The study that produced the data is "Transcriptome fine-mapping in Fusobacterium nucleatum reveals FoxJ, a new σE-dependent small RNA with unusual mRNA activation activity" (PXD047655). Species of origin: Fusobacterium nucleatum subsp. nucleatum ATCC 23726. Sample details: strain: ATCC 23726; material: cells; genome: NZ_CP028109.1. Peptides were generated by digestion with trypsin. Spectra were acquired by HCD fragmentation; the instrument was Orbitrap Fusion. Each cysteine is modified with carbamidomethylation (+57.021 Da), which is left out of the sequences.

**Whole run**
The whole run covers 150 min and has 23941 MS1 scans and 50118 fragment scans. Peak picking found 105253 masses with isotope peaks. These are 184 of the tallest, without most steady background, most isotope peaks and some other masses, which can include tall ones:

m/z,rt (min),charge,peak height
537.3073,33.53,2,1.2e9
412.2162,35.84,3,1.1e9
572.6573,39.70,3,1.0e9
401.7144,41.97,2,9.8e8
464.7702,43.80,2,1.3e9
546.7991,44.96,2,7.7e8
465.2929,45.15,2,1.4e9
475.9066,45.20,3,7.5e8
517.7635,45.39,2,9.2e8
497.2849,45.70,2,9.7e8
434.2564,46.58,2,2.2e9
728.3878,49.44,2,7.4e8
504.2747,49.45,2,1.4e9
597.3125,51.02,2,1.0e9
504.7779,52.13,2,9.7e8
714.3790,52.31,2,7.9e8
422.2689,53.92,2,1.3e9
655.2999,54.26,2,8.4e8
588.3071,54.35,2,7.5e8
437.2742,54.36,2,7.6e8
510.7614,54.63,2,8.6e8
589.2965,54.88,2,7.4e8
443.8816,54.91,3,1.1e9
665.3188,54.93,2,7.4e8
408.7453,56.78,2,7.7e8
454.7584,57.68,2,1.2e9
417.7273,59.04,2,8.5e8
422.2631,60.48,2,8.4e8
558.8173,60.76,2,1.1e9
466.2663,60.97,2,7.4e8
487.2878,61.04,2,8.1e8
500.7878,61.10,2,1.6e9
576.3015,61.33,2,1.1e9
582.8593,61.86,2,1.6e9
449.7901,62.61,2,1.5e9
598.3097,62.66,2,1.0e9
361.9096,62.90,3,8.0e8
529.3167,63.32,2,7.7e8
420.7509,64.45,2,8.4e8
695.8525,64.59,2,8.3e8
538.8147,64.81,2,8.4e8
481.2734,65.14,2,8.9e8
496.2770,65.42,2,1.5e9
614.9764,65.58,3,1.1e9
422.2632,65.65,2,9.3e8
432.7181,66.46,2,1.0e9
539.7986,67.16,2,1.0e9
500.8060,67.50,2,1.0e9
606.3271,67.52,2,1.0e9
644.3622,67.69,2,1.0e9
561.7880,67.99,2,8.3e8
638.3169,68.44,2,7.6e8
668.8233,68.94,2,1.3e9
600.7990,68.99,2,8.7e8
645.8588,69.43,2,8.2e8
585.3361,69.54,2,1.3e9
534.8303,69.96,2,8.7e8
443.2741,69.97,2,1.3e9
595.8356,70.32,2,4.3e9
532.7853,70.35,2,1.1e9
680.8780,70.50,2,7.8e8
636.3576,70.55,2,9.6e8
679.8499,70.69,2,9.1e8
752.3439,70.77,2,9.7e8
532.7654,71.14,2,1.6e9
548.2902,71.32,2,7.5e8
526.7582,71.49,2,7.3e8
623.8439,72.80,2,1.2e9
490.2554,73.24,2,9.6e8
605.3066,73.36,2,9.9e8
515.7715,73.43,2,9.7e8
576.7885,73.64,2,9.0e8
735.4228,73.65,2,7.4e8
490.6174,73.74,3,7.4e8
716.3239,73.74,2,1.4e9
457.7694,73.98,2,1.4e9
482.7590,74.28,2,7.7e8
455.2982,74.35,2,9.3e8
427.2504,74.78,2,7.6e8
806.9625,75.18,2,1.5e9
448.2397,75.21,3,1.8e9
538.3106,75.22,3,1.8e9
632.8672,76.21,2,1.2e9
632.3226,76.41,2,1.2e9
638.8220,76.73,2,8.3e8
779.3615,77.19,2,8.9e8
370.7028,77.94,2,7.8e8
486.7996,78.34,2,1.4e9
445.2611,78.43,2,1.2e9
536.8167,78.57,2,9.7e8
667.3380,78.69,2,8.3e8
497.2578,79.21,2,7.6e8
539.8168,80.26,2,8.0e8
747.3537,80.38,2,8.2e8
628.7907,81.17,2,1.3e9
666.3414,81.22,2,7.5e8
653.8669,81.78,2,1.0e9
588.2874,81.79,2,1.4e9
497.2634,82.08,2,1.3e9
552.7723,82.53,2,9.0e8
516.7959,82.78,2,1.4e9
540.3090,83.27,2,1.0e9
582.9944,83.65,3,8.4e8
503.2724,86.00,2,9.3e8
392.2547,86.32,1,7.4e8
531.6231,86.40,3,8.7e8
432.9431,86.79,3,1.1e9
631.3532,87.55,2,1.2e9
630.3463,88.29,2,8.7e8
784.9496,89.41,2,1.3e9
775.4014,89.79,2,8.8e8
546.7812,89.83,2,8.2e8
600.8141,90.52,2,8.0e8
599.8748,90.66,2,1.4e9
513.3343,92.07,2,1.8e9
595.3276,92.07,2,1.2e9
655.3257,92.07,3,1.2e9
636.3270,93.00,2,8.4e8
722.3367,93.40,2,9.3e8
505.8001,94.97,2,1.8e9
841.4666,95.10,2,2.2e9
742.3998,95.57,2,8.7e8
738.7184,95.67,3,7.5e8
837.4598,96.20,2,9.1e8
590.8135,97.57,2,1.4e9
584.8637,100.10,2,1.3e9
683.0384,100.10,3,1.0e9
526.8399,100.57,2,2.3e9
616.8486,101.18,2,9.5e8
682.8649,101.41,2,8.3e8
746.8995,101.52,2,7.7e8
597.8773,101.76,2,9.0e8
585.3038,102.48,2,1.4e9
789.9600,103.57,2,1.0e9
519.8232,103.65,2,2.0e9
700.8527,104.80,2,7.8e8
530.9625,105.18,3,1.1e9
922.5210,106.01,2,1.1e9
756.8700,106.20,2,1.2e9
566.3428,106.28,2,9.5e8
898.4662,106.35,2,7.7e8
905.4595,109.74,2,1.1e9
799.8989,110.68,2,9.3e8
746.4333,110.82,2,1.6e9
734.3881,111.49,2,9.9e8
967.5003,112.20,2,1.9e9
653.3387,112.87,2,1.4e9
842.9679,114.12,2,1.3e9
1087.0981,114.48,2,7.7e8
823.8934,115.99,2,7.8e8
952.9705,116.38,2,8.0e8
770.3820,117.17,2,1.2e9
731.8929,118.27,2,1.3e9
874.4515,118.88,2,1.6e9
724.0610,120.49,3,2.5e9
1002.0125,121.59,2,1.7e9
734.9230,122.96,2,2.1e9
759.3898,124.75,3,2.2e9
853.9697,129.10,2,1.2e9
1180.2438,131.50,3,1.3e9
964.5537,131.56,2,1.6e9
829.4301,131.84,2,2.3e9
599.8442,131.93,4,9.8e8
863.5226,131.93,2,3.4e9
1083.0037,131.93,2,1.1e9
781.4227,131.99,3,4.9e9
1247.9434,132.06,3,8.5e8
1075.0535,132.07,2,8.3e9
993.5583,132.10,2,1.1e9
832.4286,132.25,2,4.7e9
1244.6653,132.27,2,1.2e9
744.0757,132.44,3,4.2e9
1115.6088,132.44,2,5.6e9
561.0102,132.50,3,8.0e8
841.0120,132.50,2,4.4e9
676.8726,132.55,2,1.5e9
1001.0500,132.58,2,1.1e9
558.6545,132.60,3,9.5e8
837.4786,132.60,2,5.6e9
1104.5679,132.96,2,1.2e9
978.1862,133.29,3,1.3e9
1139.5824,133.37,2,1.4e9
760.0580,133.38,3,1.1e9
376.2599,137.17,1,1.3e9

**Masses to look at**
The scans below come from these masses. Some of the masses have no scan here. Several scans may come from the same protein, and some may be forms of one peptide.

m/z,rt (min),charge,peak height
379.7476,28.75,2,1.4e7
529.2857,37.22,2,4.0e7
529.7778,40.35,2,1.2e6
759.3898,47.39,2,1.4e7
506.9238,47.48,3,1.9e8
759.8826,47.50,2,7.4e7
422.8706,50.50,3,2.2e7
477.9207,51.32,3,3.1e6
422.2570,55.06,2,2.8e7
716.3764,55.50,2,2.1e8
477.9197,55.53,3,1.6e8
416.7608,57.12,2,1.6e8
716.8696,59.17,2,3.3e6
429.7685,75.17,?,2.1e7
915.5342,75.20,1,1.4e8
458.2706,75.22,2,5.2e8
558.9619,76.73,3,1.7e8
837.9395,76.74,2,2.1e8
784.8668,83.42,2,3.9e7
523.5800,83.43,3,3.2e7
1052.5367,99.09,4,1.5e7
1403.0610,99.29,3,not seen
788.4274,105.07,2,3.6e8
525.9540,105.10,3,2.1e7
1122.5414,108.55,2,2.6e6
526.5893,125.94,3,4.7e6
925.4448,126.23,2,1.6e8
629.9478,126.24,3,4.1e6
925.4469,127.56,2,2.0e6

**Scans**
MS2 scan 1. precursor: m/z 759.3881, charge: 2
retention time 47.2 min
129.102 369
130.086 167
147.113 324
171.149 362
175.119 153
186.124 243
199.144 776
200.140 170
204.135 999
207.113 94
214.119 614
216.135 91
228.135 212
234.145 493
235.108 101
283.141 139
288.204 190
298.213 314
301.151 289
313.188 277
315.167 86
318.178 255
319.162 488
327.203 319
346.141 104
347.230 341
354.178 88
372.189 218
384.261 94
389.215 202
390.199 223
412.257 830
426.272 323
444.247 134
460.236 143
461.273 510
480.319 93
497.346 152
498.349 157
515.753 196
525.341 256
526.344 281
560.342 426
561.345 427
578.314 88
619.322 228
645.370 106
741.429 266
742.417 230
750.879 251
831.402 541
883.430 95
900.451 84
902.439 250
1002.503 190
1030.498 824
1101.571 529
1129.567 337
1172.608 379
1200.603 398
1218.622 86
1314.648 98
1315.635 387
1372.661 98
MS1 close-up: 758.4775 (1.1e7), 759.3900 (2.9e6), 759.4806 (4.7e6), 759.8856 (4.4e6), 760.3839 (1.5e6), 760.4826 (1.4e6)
Match: FSEVRPDAQVANGK [high]
Peak labels: 129.102 y1-H2O, 130.086 y1-NH3, 147.113 y1, 186.124 y2-H2O, 204.135 y2, 207.113 a2, 235.108 b2, 301.151 y3-NH3, 318.178 y3, 346.141 b3-H2O, 372.189 y4-NH3, 389.215 y4, 515.753 b9^2, 619.322 b5, 750.879 parent-NH3^2, 831.402 b7, 902.439 b8, 1002.503 a9, 1030.498 b9, 1101.571 a10, 1129.567 b10, 1172.608 a11, 1200.603 b11, 1314.648 b12

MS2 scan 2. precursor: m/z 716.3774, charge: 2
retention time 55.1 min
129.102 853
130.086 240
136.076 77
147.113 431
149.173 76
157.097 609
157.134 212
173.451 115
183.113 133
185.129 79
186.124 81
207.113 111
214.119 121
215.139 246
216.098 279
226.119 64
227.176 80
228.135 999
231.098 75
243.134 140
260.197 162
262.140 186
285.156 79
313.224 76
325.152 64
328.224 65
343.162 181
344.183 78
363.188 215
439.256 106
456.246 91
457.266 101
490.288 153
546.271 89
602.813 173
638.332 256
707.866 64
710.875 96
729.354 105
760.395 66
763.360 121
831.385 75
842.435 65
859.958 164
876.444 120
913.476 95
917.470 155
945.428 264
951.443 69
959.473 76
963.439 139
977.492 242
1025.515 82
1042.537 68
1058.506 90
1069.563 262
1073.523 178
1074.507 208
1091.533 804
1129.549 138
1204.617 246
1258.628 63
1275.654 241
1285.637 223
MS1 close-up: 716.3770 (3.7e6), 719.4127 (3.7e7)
Match: GVAINTLREDTDK [high]
Peak labels: 129.102 a2, 130.086 y1-NH3, 147.113 y1, 157.097 b2, 157.134 internal AI-CO, 185.129 internal AI, 215.139 internal TL, 216.098 internal NT, 228.135 b3, 262.140 y2, 363.188 y3, 546.271 y9^2, 602.813 y10^2, 638.332 y11^2, 707.866 parent-NH3^2, 763.360 y6, 876.444 y7, 959.473 y8-H2O, 977.492 y8, 1069.563 b10, 1073.523 y9-H2O, 1074.507 y9-NH3, 1091.533 y9, 1204.617 y10, 1258.628 y11-NH3, 1275.654 y11, 1285.637 b12

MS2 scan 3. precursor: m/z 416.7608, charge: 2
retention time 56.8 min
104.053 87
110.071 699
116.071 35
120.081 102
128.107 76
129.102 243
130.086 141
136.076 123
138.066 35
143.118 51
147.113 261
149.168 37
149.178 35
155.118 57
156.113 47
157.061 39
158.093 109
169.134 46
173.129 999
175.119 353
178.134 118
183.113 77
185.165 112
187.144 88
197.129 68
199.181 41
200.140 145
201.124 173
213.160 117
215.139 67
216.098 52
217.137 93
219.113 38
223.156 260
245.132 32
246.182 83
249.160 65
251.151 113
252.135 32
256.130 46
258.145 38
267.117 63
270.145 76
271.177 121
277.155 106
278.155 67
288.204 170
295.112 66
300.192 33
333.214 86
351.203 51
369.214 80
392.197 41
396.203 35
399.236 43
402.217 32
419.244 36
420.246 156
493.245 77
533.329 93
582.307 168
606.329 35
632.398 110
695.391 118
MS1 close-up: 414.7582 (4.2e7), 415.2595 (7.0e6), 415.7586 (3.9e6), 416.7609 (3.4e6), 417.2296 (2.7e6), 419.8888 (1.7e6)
Match: SIVLSSVK [low]; else SIVISSVK [low]
The I/L forms fit the peaks equally well.
Peak labels (top candidate): 129.102 y1-H2O, 130.086 y1-NH3, 147.113 y1, 173.129 a2, 183.113 b2-H2O, 201.124 b2, 246.182 y2, 300.192 b3, 333.214 y3, 420.246 y4, 533.329 y5, 632.398 y6

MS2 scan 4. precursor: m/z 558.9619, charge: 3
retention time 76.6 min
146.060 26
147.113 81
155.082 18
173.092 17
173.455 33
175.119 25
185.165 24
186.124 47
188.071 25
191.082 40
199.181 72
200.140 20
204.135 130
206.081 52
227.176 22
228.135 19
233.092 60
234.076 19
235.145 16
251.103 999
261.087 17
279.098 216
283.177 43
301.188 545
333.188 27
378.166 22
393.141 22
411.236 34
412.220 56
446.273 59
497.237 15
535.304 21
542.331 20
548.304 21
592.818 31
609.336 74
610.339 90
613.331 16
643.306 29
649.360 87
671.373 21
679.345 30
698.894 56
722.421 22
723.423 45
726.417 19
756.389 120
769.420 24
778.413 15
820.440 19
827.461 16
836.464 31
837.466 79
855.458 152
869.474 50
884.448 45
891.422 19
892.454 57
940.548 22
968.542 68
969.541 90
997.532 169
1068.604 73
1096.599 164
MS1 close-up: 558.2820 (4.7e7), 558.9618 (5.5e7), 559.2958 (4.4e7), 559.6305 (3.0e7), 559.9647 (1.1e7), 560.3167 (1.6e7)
Match: DYVIDREIEIQPGK [high]
Peak labels: 147.113 y1, 155.082 internal PG, 186.124 y2-H2O, 204.135 y2, 251.103 a2, 261.087 b2-H2O, 279.098 b2, 283.177 y3-H2O, 301.188 y3, 378.166 b3, 411.236 y4-H2O, 412.220 y4-NH3, 535.304 y9^2, 542.331 y5, 592.818 y10^2, 649.360 y11^2, 671.373 y6, 698.894 y12^2, 891.422 b7

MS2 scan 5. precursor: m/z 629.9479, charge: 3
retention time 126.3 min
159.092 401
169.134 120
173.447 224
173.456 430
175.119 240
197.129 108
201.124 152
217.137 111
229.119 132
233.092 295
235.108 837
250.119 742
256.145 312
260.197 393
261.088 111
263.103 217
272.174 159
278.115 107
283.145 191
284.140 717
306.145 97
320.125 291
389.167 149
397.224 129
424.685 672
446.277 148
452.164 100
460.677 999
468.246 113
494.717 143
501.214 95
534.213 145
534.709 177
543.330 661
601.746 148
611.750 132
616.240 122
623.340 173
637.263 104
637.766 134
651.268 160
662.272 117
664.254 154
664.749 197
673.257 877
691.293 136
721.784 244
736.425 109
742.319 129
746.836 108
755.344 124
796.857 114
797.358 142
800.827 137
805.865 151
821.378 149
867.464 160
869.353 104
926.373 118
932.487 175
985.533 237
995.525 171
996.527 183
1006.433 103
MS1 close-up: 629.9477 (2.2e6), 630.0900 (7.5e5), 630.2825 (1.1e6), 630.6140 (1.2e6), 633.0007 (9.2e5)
Match: NYTGFALDFYDPWIK with a calcium ion in place of two protons (+37.947 Da); the site is not settled [low]
Peak labels: 159.092 imm. W, 250.119 a2, 260.197 y2, 261.088 b2-NH3, 278.115 b2, 306.145 internal TGF, 397.224 internal PWI, 446.277 y3, 543.330 y4, 637.263 b6-NH3, 755.344 y12^2, 796.857 y13-H2O^2, 797.358 y13-NH3^2, 805.865 y13^2

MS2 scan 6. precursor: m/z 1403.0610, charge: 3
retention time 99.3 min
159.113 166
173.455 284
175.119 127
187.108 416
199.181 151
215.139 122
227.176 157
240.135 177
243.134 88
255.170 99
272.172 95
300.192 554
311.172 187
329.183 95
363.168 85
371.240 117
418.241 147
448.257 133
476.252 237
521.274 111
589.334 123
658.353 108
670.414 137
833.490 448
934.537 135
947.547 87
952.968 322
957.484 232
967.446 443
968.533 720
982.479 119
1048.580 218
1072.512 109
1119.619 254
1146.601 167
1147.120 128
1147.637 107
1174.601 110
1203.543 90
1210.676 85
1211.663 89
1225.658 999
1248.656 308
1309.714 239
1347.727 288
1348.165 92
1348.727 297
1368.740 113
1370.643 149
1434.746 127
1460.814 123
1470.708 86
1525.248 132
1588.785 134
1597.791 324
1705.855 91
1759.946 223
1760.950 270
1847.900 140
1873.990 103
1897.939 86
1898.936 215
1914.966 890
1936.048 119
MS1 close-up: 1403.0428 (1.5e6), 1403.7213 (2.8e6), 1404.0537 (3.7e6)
Match: SVIITGNNTIPTSTIMSELTTKPGSVQNYNNLREDRDK [low]
Peak labels: 159.113 a2, 187.108 b2, 300.192 b3, 418.241 y3, 952.968 y16^2, 1174.601 y20^2, 1211.663 b12, 1348.165 y23^2, 1434.746 b28-NH3^2, 1588.785 y28-H2O^2, 1597.791 y28^2, 1897.939 y34^2

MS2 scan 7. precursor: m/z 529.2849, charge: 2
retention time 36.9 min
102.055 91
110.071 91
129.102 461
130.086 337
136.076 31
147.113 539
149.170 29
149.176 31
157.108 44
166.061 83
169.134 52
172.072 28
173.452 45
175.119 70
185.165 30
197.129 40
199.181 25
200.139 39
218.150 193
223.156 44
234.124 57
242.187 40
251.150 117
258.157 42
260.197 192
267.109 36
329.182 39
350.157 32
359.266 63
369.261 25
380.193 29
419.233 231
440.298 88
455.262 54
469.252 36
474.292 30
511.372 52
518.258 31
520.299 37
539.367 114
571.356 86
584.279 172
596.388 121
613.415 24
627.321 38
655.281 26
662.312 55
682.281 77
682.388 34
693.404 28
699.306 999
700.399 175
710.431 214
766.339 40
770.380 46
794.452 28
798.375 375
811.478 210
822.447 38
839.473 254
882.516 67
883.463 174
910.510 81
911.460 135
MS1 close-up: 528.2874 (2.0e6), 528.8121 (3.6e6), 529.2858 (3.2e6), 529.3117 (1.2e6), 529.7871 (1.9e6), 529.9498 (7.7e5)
Match: RTPNDDVLK [high]
Peak labels: 129.102 y1-H2O, 130.086 y1-NH3, 147.113 y1, 242.187 y2-H2O, 258.157 b2, 260.197 y2, 350.157 b6^2, 359.266 y3, 469.252 b4, 474.292 y4, 584.279 b5, 682.281 b6-NH3, 699.306 b6, 770.380 a7, 798.375 b7, 883.463 a8, 911.460 b8
Likely co-fragmented peptide: RVLAVGNEAK (2+, m/z 528.81): 218.150 y2, 369.261 b3, 440.298 b4, 518.258 y5, 539.367 b5, 596.388 b6, 710.431 b7, 839.473 b8, 910.510 b9

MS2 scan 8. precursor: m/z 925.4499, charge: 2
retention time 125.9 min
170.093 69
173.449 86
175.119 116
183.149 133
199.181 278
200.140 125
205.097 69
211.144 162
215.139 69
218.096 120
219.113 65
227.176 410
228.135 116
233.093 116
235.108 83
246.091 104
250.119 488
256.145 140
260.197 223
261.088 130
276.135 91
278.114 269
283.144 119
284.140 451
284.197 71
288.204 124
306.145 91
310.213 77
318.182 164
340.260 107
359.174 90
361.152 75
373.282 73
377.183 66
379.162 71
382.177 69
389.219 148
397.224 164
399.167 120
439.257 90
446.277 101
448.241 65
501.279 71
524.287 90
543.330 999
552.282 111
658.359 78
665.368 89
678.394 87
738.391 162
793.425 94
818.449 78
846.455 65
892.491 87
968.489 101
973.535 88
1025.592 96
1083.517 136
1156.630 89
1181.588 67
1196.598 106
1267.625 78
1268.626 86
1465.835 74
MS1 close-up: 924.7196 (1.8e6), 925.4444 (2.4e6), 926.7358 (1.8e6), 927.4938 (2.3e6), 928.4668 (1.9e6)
Match: NYTGFALDFYDPWIK [fairly high]
Peak labels: 250.119 a2, 260.197 y2, 261.088 b2-NH3, 276.135 internal GFA, 278.114 b2, 306.145 internal TGF, 361.152 b3-H2O, 377.183 internal TGFA, 379.162 b3, 389.219 internal GFAL, 397.224 internal PWI, 399.167 internal DPW, 446.277 y3, 543.330 y4, 658.359 y5, 968.489 y7, 1083.517 y8, 1196.598 y9

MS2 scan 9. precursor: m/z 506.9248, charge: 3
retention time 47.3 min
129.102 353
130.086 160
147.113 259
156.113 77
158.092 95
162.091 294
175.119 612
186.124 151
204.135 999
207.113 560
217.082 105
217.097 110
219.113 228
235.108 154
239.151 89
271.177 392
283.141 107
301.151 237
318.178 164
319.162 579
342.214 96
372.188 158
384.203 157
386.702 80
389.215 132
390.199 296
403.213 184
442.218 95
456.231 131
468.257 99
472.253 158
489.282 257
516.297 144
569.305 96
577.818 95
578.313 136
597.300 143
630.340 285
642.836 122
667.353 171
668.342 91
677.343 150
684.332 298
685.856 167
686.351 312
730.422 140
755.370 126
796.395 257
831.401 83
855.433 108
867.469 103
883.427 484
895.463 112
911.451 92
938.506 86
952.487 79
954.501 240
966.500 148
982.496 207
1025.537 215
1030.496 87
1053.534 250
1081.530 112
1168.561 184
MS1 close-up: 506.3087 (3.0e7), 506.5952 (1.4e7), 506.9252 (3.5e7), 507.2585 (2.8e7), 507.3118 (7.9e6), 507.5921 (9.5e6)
Against scan 1, this peptide measures about 0.99 Da heavier. Shared peaks include scan 1's b2, b7, b9, y1 and y2. Moved by the same mass: that scan's y3 to 319.162, y4 to 390.199.
Match: FSEVRPDAQVAN(deam)GK [high]
Peak labels: 129.102 y1-H2O, 130.086 y1-NH3, 147.113 y1, 186.124 y2-H2O, 204.135 y2, 207.113 a2, 217.097 b2-H2O, 235.108 b2, 301.151 y3-H2O, 319.162 y3, 372.188 y4-H2O, 390.199 y4, 468.257 internal VRPD, 472.253 internal SEVR, 569.305 y11-H2O^2, 578.313 y11^2, 642.836 y12^2, 677.343 y13-H2O^2, 686.351 y13^2, 831.401 b7, 1030.496 b9

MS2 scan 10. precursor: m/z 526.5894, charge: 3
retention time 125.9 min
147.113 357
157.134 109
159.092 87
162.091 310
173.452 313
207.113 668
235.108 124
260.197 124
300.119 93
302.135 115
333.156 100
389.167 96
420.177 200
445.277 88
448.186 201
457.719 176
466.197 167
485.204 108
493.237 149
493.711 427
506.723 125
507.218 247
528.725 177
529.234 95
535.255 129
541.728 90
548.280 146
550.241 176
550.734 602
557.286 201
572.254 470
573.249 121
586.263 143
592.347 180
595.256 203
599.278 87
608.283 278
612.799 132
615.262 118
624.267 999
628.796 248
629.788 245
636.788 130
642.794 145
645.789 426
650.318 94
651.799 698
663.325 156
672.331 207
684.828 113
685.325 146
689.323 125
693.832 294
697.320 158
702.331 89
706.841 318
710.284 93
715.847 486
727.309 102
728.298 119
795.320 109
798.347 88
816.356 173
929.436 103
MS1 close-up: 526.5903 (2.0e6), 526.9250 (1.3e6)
Match: FSTEALLADFNALK + a calcium ion in place of two protons (+37.947 Da) (site open) [fairly high]
Peak labels: 147.113 y1, 207.113 a2, 235.108 b2, 260.197 y2, 302.135 internal TEA, 333.156 internal FNA, 389.167 internal STEA, 445.277 y4, 548.280 y10-H2O^2, 557.286 y10^2, 592.347 y5, 612.799 y11-H2O^2, 663.325 y12-H2O^2, 672.331 y12^2, 706.841 y13-H2O^2, 715.847 y13^2, 727.309 y6-H2O, 728.298 y6-NH3, 798.347 y7-H2O, 816.356 y7, 929.436 y8

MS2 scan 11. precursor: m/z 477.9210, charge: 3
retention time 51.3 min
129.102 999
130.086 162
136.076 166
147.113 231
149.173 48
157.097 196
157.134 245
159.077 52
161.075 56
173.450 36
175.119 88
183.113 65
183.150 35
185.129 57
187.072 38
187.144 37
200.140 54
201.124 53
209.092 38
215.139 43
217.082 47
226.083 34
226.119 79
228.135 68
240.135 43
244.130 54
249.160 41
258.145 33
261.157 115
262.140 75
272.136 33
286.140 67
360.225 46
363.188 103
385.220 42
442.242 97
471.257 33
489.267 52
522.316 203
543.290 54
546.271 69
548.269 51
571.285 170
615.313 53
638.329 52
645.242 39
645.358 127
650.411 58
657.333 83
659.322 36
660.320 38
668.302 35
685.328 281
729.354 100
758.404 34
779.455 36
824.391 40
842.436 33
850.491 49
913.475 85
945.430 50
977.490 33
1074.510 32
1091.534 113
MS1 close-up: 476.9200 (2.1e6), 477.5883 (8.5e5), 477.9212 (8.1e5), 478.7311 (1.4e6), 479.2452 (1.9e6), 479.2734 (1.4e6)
Same neutral mass as scan 2, at another charge, but 4 min earlier. Shared peaks include that scan's b3, y1, y2, y3, y8, y9, y9^2 and y11^2.
Match: GVAINTLREDTDK [high]
Peak labels: 129.102 a2, 130.086 y1-NH3, 147.113 y1, 157.097 b2, 200.140 a3, 228.135 b3, 244.130 y2-H2O, 262.140 y2, 363.188 y3, 546.271 y9^2, 638.329 y11^2, 977.490 y8, 1074.510 y9-NH3, 1091.534 y9
Likely co-fragmented peptide: RDLGENVGVEVNK (3+, m/z 476.92): 261.157 y2, 272.136 b2, 360.225 y3, 385.220 b3, 442.242 b4, 489.267 y4, 571.285 b5, 645.358 y6, 685.328 b6

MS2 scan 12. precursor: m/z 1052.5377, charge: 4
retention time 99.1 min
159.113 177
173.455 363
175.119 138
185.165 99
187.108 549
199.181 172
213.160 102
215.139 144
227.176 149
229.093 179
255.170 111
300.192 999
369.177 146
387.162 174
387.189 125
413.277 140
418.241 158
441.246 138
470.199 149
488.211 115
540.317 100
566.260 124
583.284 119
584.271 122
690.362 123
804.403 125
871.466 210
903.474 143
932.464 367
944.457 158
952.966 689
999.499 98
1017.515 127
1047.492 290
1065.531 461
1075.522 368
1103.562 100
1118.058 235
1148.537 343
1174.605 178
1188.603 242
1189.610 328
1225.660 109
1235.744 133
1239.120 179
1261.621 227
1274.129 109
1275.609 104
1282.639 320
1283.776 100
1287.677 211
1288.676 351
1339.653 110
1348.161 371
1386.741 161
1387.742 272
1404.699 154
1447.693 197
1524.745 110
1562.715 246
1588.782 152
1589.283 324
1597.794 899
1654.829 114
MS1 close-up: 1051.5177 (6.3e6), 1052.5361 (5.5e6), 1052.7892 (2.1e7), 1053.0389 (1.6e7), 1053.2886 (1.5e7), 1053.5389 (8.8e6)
Match: SVIITGNNTIPTSTIMSELTTKPGSVQNYNNLREDRDK [fairly high]
Peak labels: 159.113 a2, 185.165 internal VI-CO, 187.108 b2, 199.181 internal II-CO, 213.160 internal VI, 215.139 internal IT, 227.176 internal II, 229.093 internal NN, 300.192 b3, 387.162 internal DRD, 387.189 internal PTST, 413.277 b4, 418.241 y3, 583.284 internal PGSVQN, 944.457 y16-NH3^2, 952.966 y16^2, 999.499 y26^3, 1065.531 y28^3, 1118.058 y19^2, 1174.605 y20^2, 1239.120 y21^2, 1274.129 y22-NH3^2, 1282.639 y22^2, 1339.653 y23-NH3^2, 1348.161 y23^2, 1404.699 y24^2, 1588.782 y28-H2O^2, 1589.283 y28-NH3^2, 1597.794 y28^2
Likely co-fragmented peptide: IESDGNVVVLGDVNPSSMIR (2+, m/z 1051.03): 175.119 y1, 690.362 y6, 804.403 y7, 903.474 y8, 1075.522 y10, 1188.603 y11, 1287.677 y12, 1386.741 y13

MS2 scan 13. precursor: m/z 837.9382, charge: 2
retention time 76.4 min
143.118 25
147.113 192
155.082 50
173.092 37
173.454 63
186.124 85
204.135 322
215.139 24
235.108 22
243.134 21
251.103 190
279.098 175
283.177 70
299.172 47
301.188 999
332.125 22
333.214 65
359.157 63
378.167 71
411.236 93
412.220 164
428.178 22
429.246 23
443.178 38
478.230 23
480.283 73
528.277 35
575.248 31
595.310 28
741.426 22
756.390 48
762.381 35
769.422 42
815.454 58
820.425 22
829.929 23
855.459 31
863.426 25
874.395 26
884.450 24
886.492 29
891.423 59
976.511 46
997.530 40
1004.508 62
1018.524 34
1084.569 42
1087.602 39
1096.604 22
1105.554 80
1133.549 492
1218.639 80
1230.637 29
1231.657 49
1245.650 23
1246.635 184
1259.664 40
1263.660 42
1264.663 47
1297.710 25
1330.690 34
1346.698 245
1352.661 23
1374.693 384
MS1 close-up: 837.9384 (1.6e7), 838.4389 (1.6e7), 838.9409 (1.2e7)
Same neutral mass as scan 4, in a different charge state and at about the same time. Shared peaks include that scan's b2, b3, b7, y1, y2 and y3.
Match: DYVIDREIEIQPGK [high]
Peak labels: 147.113 y1, 155.082 internal PG, 186.124 y2-H2O, 204.135 y2, 215.139 internal EI-CO, 243.134 internal EI, 251.103 a2, 279.098 b2, 283.177 y3-H2O, 301.188 y3, 378.167 b3, 411.236 y4-H2O, 412.220 y4-NH3, 429.246 y4, 528.277 internal REIE, 762.381 b6, 863.426 a7, 874.395 b7-NH3, 891.423 b7, 976.511 a8, 1004.508 b8, 1105.554 a9, 1133.549 b9, 1218.639 a10, 1246.635 b10, 1297.710 y11, 1346.698 a11, 1374.693 b11

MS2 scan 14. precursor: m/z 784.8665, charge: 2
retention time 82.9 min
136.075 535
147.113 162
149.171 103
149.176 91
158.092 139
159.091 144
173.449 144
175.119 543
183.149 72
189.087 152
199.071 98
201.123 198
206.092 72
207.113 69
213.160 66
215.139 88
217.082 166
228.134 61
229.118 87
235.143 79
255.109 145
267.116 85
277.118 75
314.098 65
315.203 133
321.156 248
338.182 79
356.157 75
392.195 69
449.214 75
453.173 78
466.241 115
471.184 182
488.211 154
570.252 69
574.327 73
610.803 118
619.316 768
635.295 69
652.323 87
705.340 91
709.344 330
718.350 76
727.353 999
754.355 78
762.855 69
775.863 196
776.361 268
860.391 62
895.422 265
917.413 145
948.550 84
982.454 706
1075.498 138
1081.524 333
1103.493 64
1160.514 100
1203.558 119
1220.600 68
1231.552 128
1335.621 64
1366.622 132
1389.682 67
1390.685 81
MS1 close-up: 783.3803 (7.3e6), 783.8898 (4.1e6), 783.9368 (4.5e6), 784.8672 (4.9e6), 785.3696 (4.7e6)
Match: DTDRVSWGWGAYR [high]
Peak labels: 136.075 imm. Y, 158.092 y1-NH3, 159.091 imm. W, 175.119 y1, 189.087 a2, 199.071 b2-H2O, 217.082 b2, 314.098 b3-H2O, 321.156 y2-NH3, 338.182 y2, 392.195 y3-NH3, 449.214 y4-NH3, 466.241 y4, 471.184 b4-NH3, 488.211 b4, 570.252 b5-NH3, 610.803 y10-NH3^2, 619.316 y10^2, 635.295 y5-NH3, 652.323 y5, 709.344 y6, 718.350 y12-H2O^2, 727.353 y12^2, 775.863 parent-H2O^2, 776.361 parent-NH3^2, 860.391 b7, 895.422 y7, 917.413 b8, 982.454 y8, 1075.498 a9, 1081.524 y9, 1103.493 b9, 1160.514 b10, 1203.558 a11, 1220.600 y10-NH3, 1231.552 b11, 1335.621 y11-NH3

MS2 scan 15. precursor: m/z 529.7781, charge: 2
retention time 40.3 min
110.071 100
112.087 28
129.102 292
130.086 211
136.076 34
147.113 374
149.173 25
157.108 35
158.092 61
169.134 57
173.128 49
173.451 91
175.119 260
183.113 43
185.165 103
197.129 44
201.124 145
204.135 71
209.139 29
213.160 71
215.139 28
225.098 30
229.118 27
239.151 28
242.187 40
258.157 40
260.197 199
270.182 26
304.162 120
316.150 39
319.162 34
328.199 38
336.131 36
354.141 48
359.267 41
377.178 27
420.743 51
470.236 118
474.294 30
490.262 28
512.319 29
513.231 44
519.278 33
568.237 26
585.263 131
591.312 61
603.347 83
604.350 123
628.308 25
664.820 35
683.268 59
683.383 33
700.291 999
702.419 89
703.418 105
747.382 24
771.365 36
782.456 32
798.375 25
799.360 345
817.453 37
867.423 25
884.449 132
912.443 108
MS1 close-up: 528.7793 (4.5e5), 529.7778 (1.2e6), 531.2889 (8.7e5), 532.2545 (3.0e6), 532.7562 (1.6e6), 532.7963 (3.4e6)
Compared with scan 7, this peptide measures about 0.99 Da heavier. Shared peaks include that scan's b2, y1, y2, y3 and y4. Moved by the same mass: scan 7's b4 to 470.236, b5 to 585.263, b6 to 700.291, b7 to 799.360, b8 to 912.443.
Match: RTPN(deam)DDVLK [fairly high]
Peak labels: 112.087 imm. R-NH3, 129.102 y1-H2O, 130.086 y1-NH3, 147.113 y1, 185.165 internal VL-CO, 213.160 internal VL, 242.187 y2-H2O, 258.157 b2, 260.197 y2, 359.267 y3, 470.236 b4, 474.294 y4, 568.237 b5-NH3, 585.263 b5, 683.268 b6-NH3, 700.291 b6, 771.365 a7, 799.360 b7, 884.449 a8, 912.443 b8

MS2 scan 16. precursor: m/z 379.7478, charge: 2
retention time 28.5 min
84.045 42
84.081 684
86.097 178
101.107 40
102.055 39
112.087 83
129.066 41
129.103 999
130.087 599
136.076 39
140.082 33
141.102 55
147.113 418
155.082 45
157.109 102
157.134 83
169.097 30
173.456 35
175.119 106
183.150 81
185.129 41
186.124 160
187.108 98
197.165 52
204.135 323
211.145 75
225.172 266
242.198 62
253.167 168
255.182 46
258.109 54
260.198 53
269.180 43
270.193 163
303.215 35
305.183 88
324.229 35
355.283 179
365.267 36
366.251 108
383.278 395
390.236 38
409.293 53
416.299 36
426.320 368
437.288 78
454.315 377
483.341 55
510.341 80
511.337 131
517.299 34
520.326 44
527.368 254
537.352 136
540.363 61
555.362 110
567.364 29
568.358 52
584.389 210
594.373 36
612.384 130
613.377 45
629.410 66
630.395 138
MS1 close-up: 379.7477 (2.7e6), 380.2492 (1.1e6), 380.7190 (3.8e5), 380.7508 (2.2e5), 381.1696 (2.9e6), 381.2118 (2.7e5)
Match: RLLATGK [high]
Peak labels: 84.081 imm. K-NH3, 86.097 imm. L/I, 101.107 imm. K, 112.087 imm. R-NH3, 129.103 y1-H2O, 130.087 y1-NH3, 147.113 y1, 157.134 internal LA-CO, 185.129 internal LA, 186.124 y2-H2O, 187.108 y2-NH3, 204.135 y2, 242.198 a2, 253.167 b2-NH3, 269.180 b5-H2O^2, 270.193 b2, 305.183 y3, 355.283 a3, 365.267 b3-H2O, 366.251 b3-NH3, 383.278 b3, 426.320 a4, 437.288 b4-NH3, 454.315 b4, 527.368 a5, 537.352 b5-H2O, 555.362 b5, 584.389 a6, 594.373 b6-H2O, 612.384 b6

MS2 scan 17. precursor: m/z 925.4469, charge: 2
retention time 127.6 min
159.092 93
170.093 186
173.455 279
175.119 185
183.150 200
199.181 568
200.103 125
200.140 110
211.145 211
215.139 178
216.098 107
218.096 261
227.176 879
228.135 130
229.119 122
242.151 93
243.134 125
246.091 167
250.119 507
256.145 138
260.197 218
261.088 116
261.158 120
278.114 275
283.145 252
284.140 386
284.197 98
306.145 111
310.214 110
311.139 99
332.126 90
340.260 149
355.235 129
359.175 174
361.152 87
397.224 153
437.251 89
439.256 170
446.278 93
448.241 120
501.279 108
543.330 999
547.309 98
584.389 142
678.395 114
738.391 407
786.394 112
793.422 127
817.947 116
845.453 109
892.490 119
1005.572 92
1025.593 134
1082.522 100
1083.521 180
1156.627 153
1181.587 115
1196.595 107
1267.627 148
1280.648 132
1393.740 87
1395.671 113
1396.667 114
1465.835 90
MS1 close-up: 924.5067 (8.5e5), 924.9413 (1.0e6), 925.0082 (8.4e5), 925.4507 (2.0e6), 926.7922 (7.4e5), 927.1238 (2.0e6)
The same precursor as scan 8, but 2 min later. The peaks in common include scan 8's b2, y2, y3, y4, y8 and y9.
Match: NYTGFALDFYDPWIK [high]
Peak labels: 159.092 imm. W, 250.119 a2, 260.197 y2, 261.088 b2-NH3, 278.114 b2, 306.145 internal TGF, 361.152 b3-H2O, 397.224 internal PWI, 446.278 y3, 543.330 y4, 1083.521 y8, 1196.595 y9, 1267.627 y10
Likely co-fragmented peptide: ILILGASFEDELVEATK (2+, m/z 924.50): 227.176 b2, 340.260 b3, 448.241 y4, 547.309 y5, 1395.671 y13

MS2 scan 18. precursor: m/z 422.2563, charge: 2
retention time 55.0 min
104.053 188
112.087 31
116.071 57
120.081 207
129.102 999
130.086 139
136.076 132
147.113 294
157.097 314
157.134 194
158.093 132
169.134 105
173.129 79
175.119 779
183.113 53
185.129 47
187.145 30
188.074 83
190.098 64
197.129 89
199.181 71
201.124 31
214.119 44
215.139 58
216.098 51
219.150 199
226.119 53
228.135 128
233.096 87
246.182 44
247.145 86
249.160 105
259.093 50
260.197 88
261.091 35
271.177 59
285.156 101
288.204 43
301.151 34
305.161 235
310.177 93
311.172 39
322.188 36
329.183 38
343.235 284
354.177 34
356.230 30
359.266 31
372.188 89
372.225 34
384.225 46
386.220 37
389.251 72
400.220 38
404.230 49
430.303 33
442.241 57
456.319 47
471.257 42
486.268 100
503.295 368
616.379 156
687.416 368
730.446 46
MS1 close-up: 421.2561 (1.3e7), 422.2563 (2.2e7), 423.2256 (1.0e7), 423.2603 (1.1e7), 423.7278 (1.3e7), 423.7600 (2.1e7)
Against scan 2, the neutral mass is about 588.24 Da lighter. Shared peaks include scan 2's b2 and b3. Shifted by that mass: scan 2's y6 to 175.119 (y1 here), y7 to 288.204 (y2 here), y8 to 389.251 (y3 here), y9 to 503.295 (y4 here), y10 to 616.379 (y5 here).
Match: GVAINTLR [high]
Peak labels: 112.087 imm. R-NH3, 129.102 a2, 157.097 b2, 157.134 internal AI-CO, 158.093 y1-NH3, 175.119 y1, 185.129 internal AI, 187.145 internal TL-CO, 197.129 internal TL-H2O, 215.139 internal TL, 216.098 internal NT, 228.135 b3, 271.177 y2-NH3, 288.204 y2, 311.172 internal INT-H2O, 329.183 internal INT, 372.225 y3-NH3, 389.251 y3, 400.220 internal AINT, 486.268 y4-NH3, 503.295 y4, 616.379 y5, 687.416 y6

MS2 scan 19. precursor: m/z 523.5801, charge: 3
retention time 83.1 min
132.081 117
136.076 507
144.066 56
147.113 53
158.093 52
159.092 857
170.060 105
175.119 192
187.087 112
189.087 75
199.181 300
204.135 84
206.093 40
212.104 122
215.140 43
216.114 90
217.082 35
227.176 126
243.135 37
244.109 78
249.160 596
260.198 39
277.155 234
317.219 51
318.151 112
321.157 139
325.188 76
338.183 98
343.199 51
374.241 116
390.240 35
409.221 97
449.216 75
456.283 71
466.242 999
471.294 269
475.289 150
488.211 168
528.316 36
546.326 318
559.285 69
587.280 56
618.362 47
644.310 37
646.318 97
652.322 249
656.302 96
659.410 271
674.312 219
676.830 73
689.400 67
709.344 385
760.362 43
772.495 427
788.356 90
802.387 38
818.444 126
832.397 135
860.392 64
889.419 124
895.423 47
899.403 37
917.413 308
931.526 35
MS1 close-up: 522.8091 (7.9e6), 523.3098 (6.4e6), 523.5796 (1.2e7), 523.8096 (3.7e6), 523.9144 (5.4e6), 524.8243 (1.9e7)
Same neutral mass as scan 14, in a different charge state and at about the same time. The peaks in common include scan 14's b7, b8, y1, y2, y4, y5, y6 and y7.
Match: DTDRVSWGWGAYR [high]
Peak labels: 136.076 imm. Y, 158.093 y1-NH3, 159.092 imm. W, 175.119 y1, 189.087 a2, 216.114 internal WG-CO, 217.082 b2, 244.109 internal WG, 318.151 y5-NH3^2, 321.157 y2-NH3, 338.183 y2, 409.221 y3, 449.216 y4-NH3, 466.242 y4, 488.211 b4, 559.285 a5, 587.280 b5, 646.318 a6, 652.322 y5, 656.302 b6-H2O, 674.312 b6, 676.830 y11^2, 709.344 y6, 832.397 a7, 860.392 b7, 889.419 a8, 895.423 y7, 899.403 b8-H2O, 917.413 b8

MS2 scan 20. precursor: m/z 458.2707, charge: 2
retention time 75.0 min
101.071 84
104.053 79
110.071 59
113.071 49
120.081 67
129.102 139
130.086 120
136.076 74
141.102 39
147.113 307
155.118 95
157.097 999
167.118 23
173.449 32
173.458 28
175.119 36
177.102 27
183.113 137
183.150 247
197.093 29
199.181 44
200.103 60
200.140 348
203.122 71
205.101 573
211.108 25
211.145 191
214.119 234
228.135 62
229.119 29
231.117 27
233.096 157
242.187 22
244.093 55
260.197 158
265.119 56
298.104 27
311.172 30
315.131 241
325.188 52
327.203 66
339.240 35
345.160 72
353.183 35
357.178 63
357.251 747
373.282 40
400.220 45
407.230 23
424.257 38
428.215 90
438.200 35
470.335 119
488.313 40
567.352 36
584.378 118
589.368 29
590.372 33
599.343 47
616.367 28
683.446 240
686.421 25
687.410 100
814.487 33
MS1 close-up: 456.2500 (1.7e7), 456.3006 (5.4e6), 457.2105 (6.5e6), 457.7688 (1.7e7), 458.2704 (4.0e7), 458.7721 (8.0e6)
Match: TMVNLPIK [high]
Peak labels: 104.053 imm. M, 129.102 y1-H2O, 130.086 y1-NH3, 147.113 y1, 205.101 a2, 233.096 b2, 242.187 y2-H2O, 260.197 y2, 325.188 internal NLP, 327.203 internal VNL, 339.240 y3-H2O, 345.160 internal MVN, 357.251 y3, 424.257 internal VNLP, 470.335 y4, 567.352 y5-NH3, 584.378 y5, 683.446 y6, 814.487 y7

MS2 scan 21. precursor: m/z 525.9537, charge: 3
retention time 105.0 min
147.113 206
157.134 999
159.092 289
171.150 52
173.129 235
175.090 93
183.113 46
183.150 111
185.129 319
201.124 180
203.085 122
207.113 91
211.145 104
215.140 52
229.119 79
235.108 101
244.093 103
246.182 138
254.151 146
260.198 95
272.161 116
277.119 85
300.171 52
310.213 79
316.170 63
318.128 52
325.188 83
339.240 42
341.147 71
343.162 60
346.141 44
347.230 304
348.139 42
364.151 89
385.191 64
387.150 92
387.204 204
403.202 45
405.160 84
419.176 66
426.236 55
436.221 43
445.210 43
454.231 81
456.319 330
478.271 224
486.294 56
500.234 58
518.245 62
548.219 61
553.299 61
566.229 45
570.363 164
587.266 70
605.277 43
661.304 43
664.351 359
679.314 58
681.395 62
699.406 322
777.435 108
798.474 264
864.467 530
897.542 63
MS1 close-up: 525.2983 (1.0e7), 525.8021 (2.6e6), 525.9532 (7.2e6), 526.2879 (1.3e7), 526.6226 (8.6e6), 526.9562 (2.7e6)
Match: MALSFEVVENPIVK [high]
Peak labels: 147.113 y1, 175.090 a2, 203.085 b2, 246.182 y2, 254.151 internal ALS-H2O, 272.161 internal ALS, 310.213 internal PIV, 316.170 b3, 325.188 internal NPI, 341.147 internal ENP, 343.162 internal VEN, 346.141 internal SFE-H2O, 364.151 internal SFE, 385.191 b4-H2O, 403.202 b4, 454.231 internal ENPI, 456.319 y4, 570.363 y5, 661.304 b6-H2O, 679.314 b6, 681.395 y6-H2O, 699.406 y6, 798.474 y7, 897.542 y8

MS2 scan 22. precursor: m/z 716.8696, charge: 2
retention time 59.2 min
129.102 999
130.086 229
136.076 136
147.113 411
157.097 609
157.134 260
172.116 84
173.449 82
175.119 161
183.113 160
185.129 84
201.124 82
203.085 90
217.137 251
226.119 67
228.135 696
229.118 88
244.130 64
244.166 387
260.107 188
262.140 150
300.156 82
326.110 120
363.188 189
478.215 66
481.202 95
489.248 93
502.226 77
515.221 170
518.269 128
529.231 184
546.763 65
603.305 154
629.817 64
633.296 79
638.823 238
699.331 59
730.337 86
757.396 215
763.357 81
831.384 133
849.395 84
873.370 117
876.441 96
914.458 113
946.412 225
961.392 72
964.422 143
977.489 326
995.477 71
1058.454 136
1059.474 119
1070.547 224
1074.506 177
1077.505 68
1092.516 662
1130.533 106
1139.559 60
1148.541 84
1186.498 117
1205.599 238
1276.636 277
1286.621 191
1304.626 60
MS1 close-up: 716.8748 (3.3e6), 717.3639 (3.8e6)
Against scan 11, this peptide measures about 0.98 Da heavier. The peaks in common include that scan's b2, b3, y1, y2, y3 and y8. Shifted by that mass, divided by the ion's charge: scan 11's y9 to 1092.516, y9^2 to 546.763, y11^2 to 638.823.
Match: GVAIN(deam)TLREDTDK [high]
Peak labels: 129.102 a2, 130.086 y1-NH3, 147.113 y1, 157.097 b2, 157.134 internal AI-CO, 185.129 internal AI, 201.124 internal IN(deam)-CO, 228.135 b3, 229.118 internal IN(deam), 244.130 y2-H2O, 262.140 y2, 300.156 internal AIN(deam), 363.188 y3, 478.215 y4, 489.248 y8^2, 502.226 internal REDT, 546.763 y9^2, 603.305 y10^2, 629.817 y11-H2O^2, 638.823 y11^2, 763.357 y6, 876.441 y7, 977.489 y8, 1070.547 b10, 1074.506 y9-H2O, 1092.516 y9, 1205.599 y10, 1276.636 y11, 1286.621 b12

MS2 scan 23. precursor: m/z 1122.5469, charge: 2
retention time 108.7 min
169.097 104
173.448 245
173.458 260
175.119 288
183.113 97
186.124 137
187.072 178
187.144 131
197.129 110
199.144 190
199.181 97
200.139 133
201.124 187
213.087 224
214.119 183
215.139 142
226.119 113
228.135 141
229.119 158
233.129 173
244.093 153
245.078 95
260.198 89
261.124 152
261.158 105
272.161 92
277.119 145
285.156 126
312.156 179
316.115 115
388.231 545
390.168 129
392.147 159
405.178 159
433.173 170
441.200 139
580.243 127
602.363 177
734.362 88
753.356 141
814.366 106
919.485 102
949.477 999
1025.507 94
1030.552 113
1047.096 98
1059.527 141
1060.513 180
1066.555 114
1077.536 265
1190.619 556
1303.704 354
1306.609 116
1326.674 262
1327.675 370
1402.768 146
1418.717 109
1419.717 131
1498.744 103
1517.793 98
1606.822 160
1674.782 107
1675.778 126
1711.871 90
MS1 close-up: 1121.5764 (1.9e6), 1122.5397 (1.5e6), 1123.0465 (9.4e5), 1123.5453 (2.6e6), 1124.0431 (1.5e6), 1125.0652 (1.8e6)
Match: ETGYFEDVILQPVSYDGGVR [fairly high]
Peak labels: 175.119 y1, 213.087 b2-H2O, 214.119 internal GGV, 388.231 y4, 392.147 internal FED, 433.173 b4-H2O, 580.243 b5-H2O, 753.356 y7, 949.477 y9, 1059.527 y10-H2O, 1060.513 y10-NH3, 1077.536 y10, 1190.619 y11, 1303.704 y12, 1402.768 y13, 1517.793 y14

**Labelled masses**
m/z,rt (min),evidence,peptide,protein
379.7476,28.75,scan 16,RLLATGK,"Outer membrane protein, OMP85 family (D5REY3)"
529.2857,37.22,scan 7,RTPNDDVLK,"Outer membrane protein, OMP85 family (D5REY3)"
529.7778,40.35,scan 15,RTPN(deam)DDVLK,"Outer membrane protein, OMP85 family (D5REY3)"
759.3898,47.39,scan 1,FSEVRPDAQVANGK,"Outer membrane protein, OMP85 family (D5REY3)"
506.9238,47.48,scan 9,FSEVRPDAQVAN(deam)GK,"Outer membrane protein, OMP85 family (D5REY3)"
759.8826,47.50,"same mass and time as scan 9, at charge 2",FSEVRPDAQVAN(deam)GK,"Outer membrane protein, OMP85 family (D5REY3)"
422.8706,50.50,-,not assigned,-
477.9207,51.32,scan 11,GVAINTLREDTDK,"Outer membrane protein, OMP85 family (D5REY3)"
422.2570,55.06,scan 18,GVAINTLR,"Outer membrane protein, OMP85 family (D5REY3)"
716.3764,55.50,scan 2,GVAINTLREDTDK,"Outer membrane protein, OMP85 family (D5REY3)"
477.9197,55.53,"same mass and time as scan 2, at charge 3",GVAINTLREDTDK,"Outer membrane protein, OMP85 family (D5REY3)"
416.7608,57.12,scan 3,SIVLSSVK (I or L uncertain),"Outer membrane protein, OMP85 family (D5REY3)"
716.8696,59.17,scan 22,GVAIN(deam)TLREDTDK,"Outer membrane protein, OMP85 family (D5REY3)"
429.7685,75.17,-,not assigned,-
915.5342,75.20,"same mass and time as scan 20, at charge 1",TMVNLPIK,"Outer membrane protein, OMP85 family (D5REY3)"
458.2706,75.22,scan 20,TMVNLPIK,"Outer membrane protein, OMP85 family (D5REY3)"
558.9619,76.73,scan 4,DYVIDREIEIQPGK,"Outer membrane protein, OMP85 family (D5REY3)"
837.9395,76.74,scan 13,DYVIDREIEIQPGK,"Outer membrane protein, OMP85 family (D5REY3)"
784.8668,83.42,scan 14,DTDRVSWGWGAYR,"Outer membrane protein, OMP85 family (D5REY3)"
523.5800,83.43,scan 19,DTDRVSWGWGAYR,"Outer membrane protein, OMP85 family (D5REY3)"
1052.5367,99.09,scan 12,SVIITGNNTIPTSTIMSELTTKPGSVQNYNNLREDRDK,"Outer membrane protein, OMP85 family (D5REY3)"
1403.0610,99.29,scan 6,SVIITGNNTIPTSTIMSELTTKPGSVQNYNNLREDRDK (uncertain),"Outer membrane protein, OMP85 family (D5REY3), if the peptide is right"
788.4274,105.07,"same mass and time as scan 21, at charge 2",MALSFEVVENPIVK,"Outer membrane protein, OMP85 family (D5REY3)"
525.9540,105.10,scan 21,MALSFEVVENPIVK,"Outer membrane protein, OMP85 family (D5REY3)"
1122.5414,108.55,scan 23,ETGYFEDVILQPVSYDGGVR,"Outer membrane protein, OMP85 family (D5REY3)"
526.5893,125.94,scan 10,FSTEALLADFNALK with a calcium ion in place of two protons (+37.947 Da); the site is not settled,"Outer membrane protein, OMP85 family (D5REY3)"
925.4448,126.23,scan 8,NYTGFALDFYDPWIK,"Outer membrane protein, OMP85 family (D5REY3)"
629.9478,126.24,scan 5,"NYTGFALDFYDPWIK, carrying a calcium ion in place of two protons (+37.947 Da) at an undetermined site (only a guess)","Outer membrane protein, OMP85 family (D5REY3), if the peptide is right"
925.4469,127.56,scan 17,NYTGFALDFYDPWIK,"Outer membrane protein, OMP85 family (D5REY3)"

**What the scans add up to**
- Scans 1, 2, 3, 4, 7, 8, 9, 10, 11, 12, 13, 14, 15, 16, 17, 18, 19, 20, 21, 22 and 23: 14 peptides of Outer membrane protein, OMP85 family (HMPREF0397_1768, D5REY3). These scans cover residues 24-31, 58-91, 110-130, 165-237, 289-297, 300-313 and 404-431 of its 702 residues. Scans 5 and 6 may belong here too.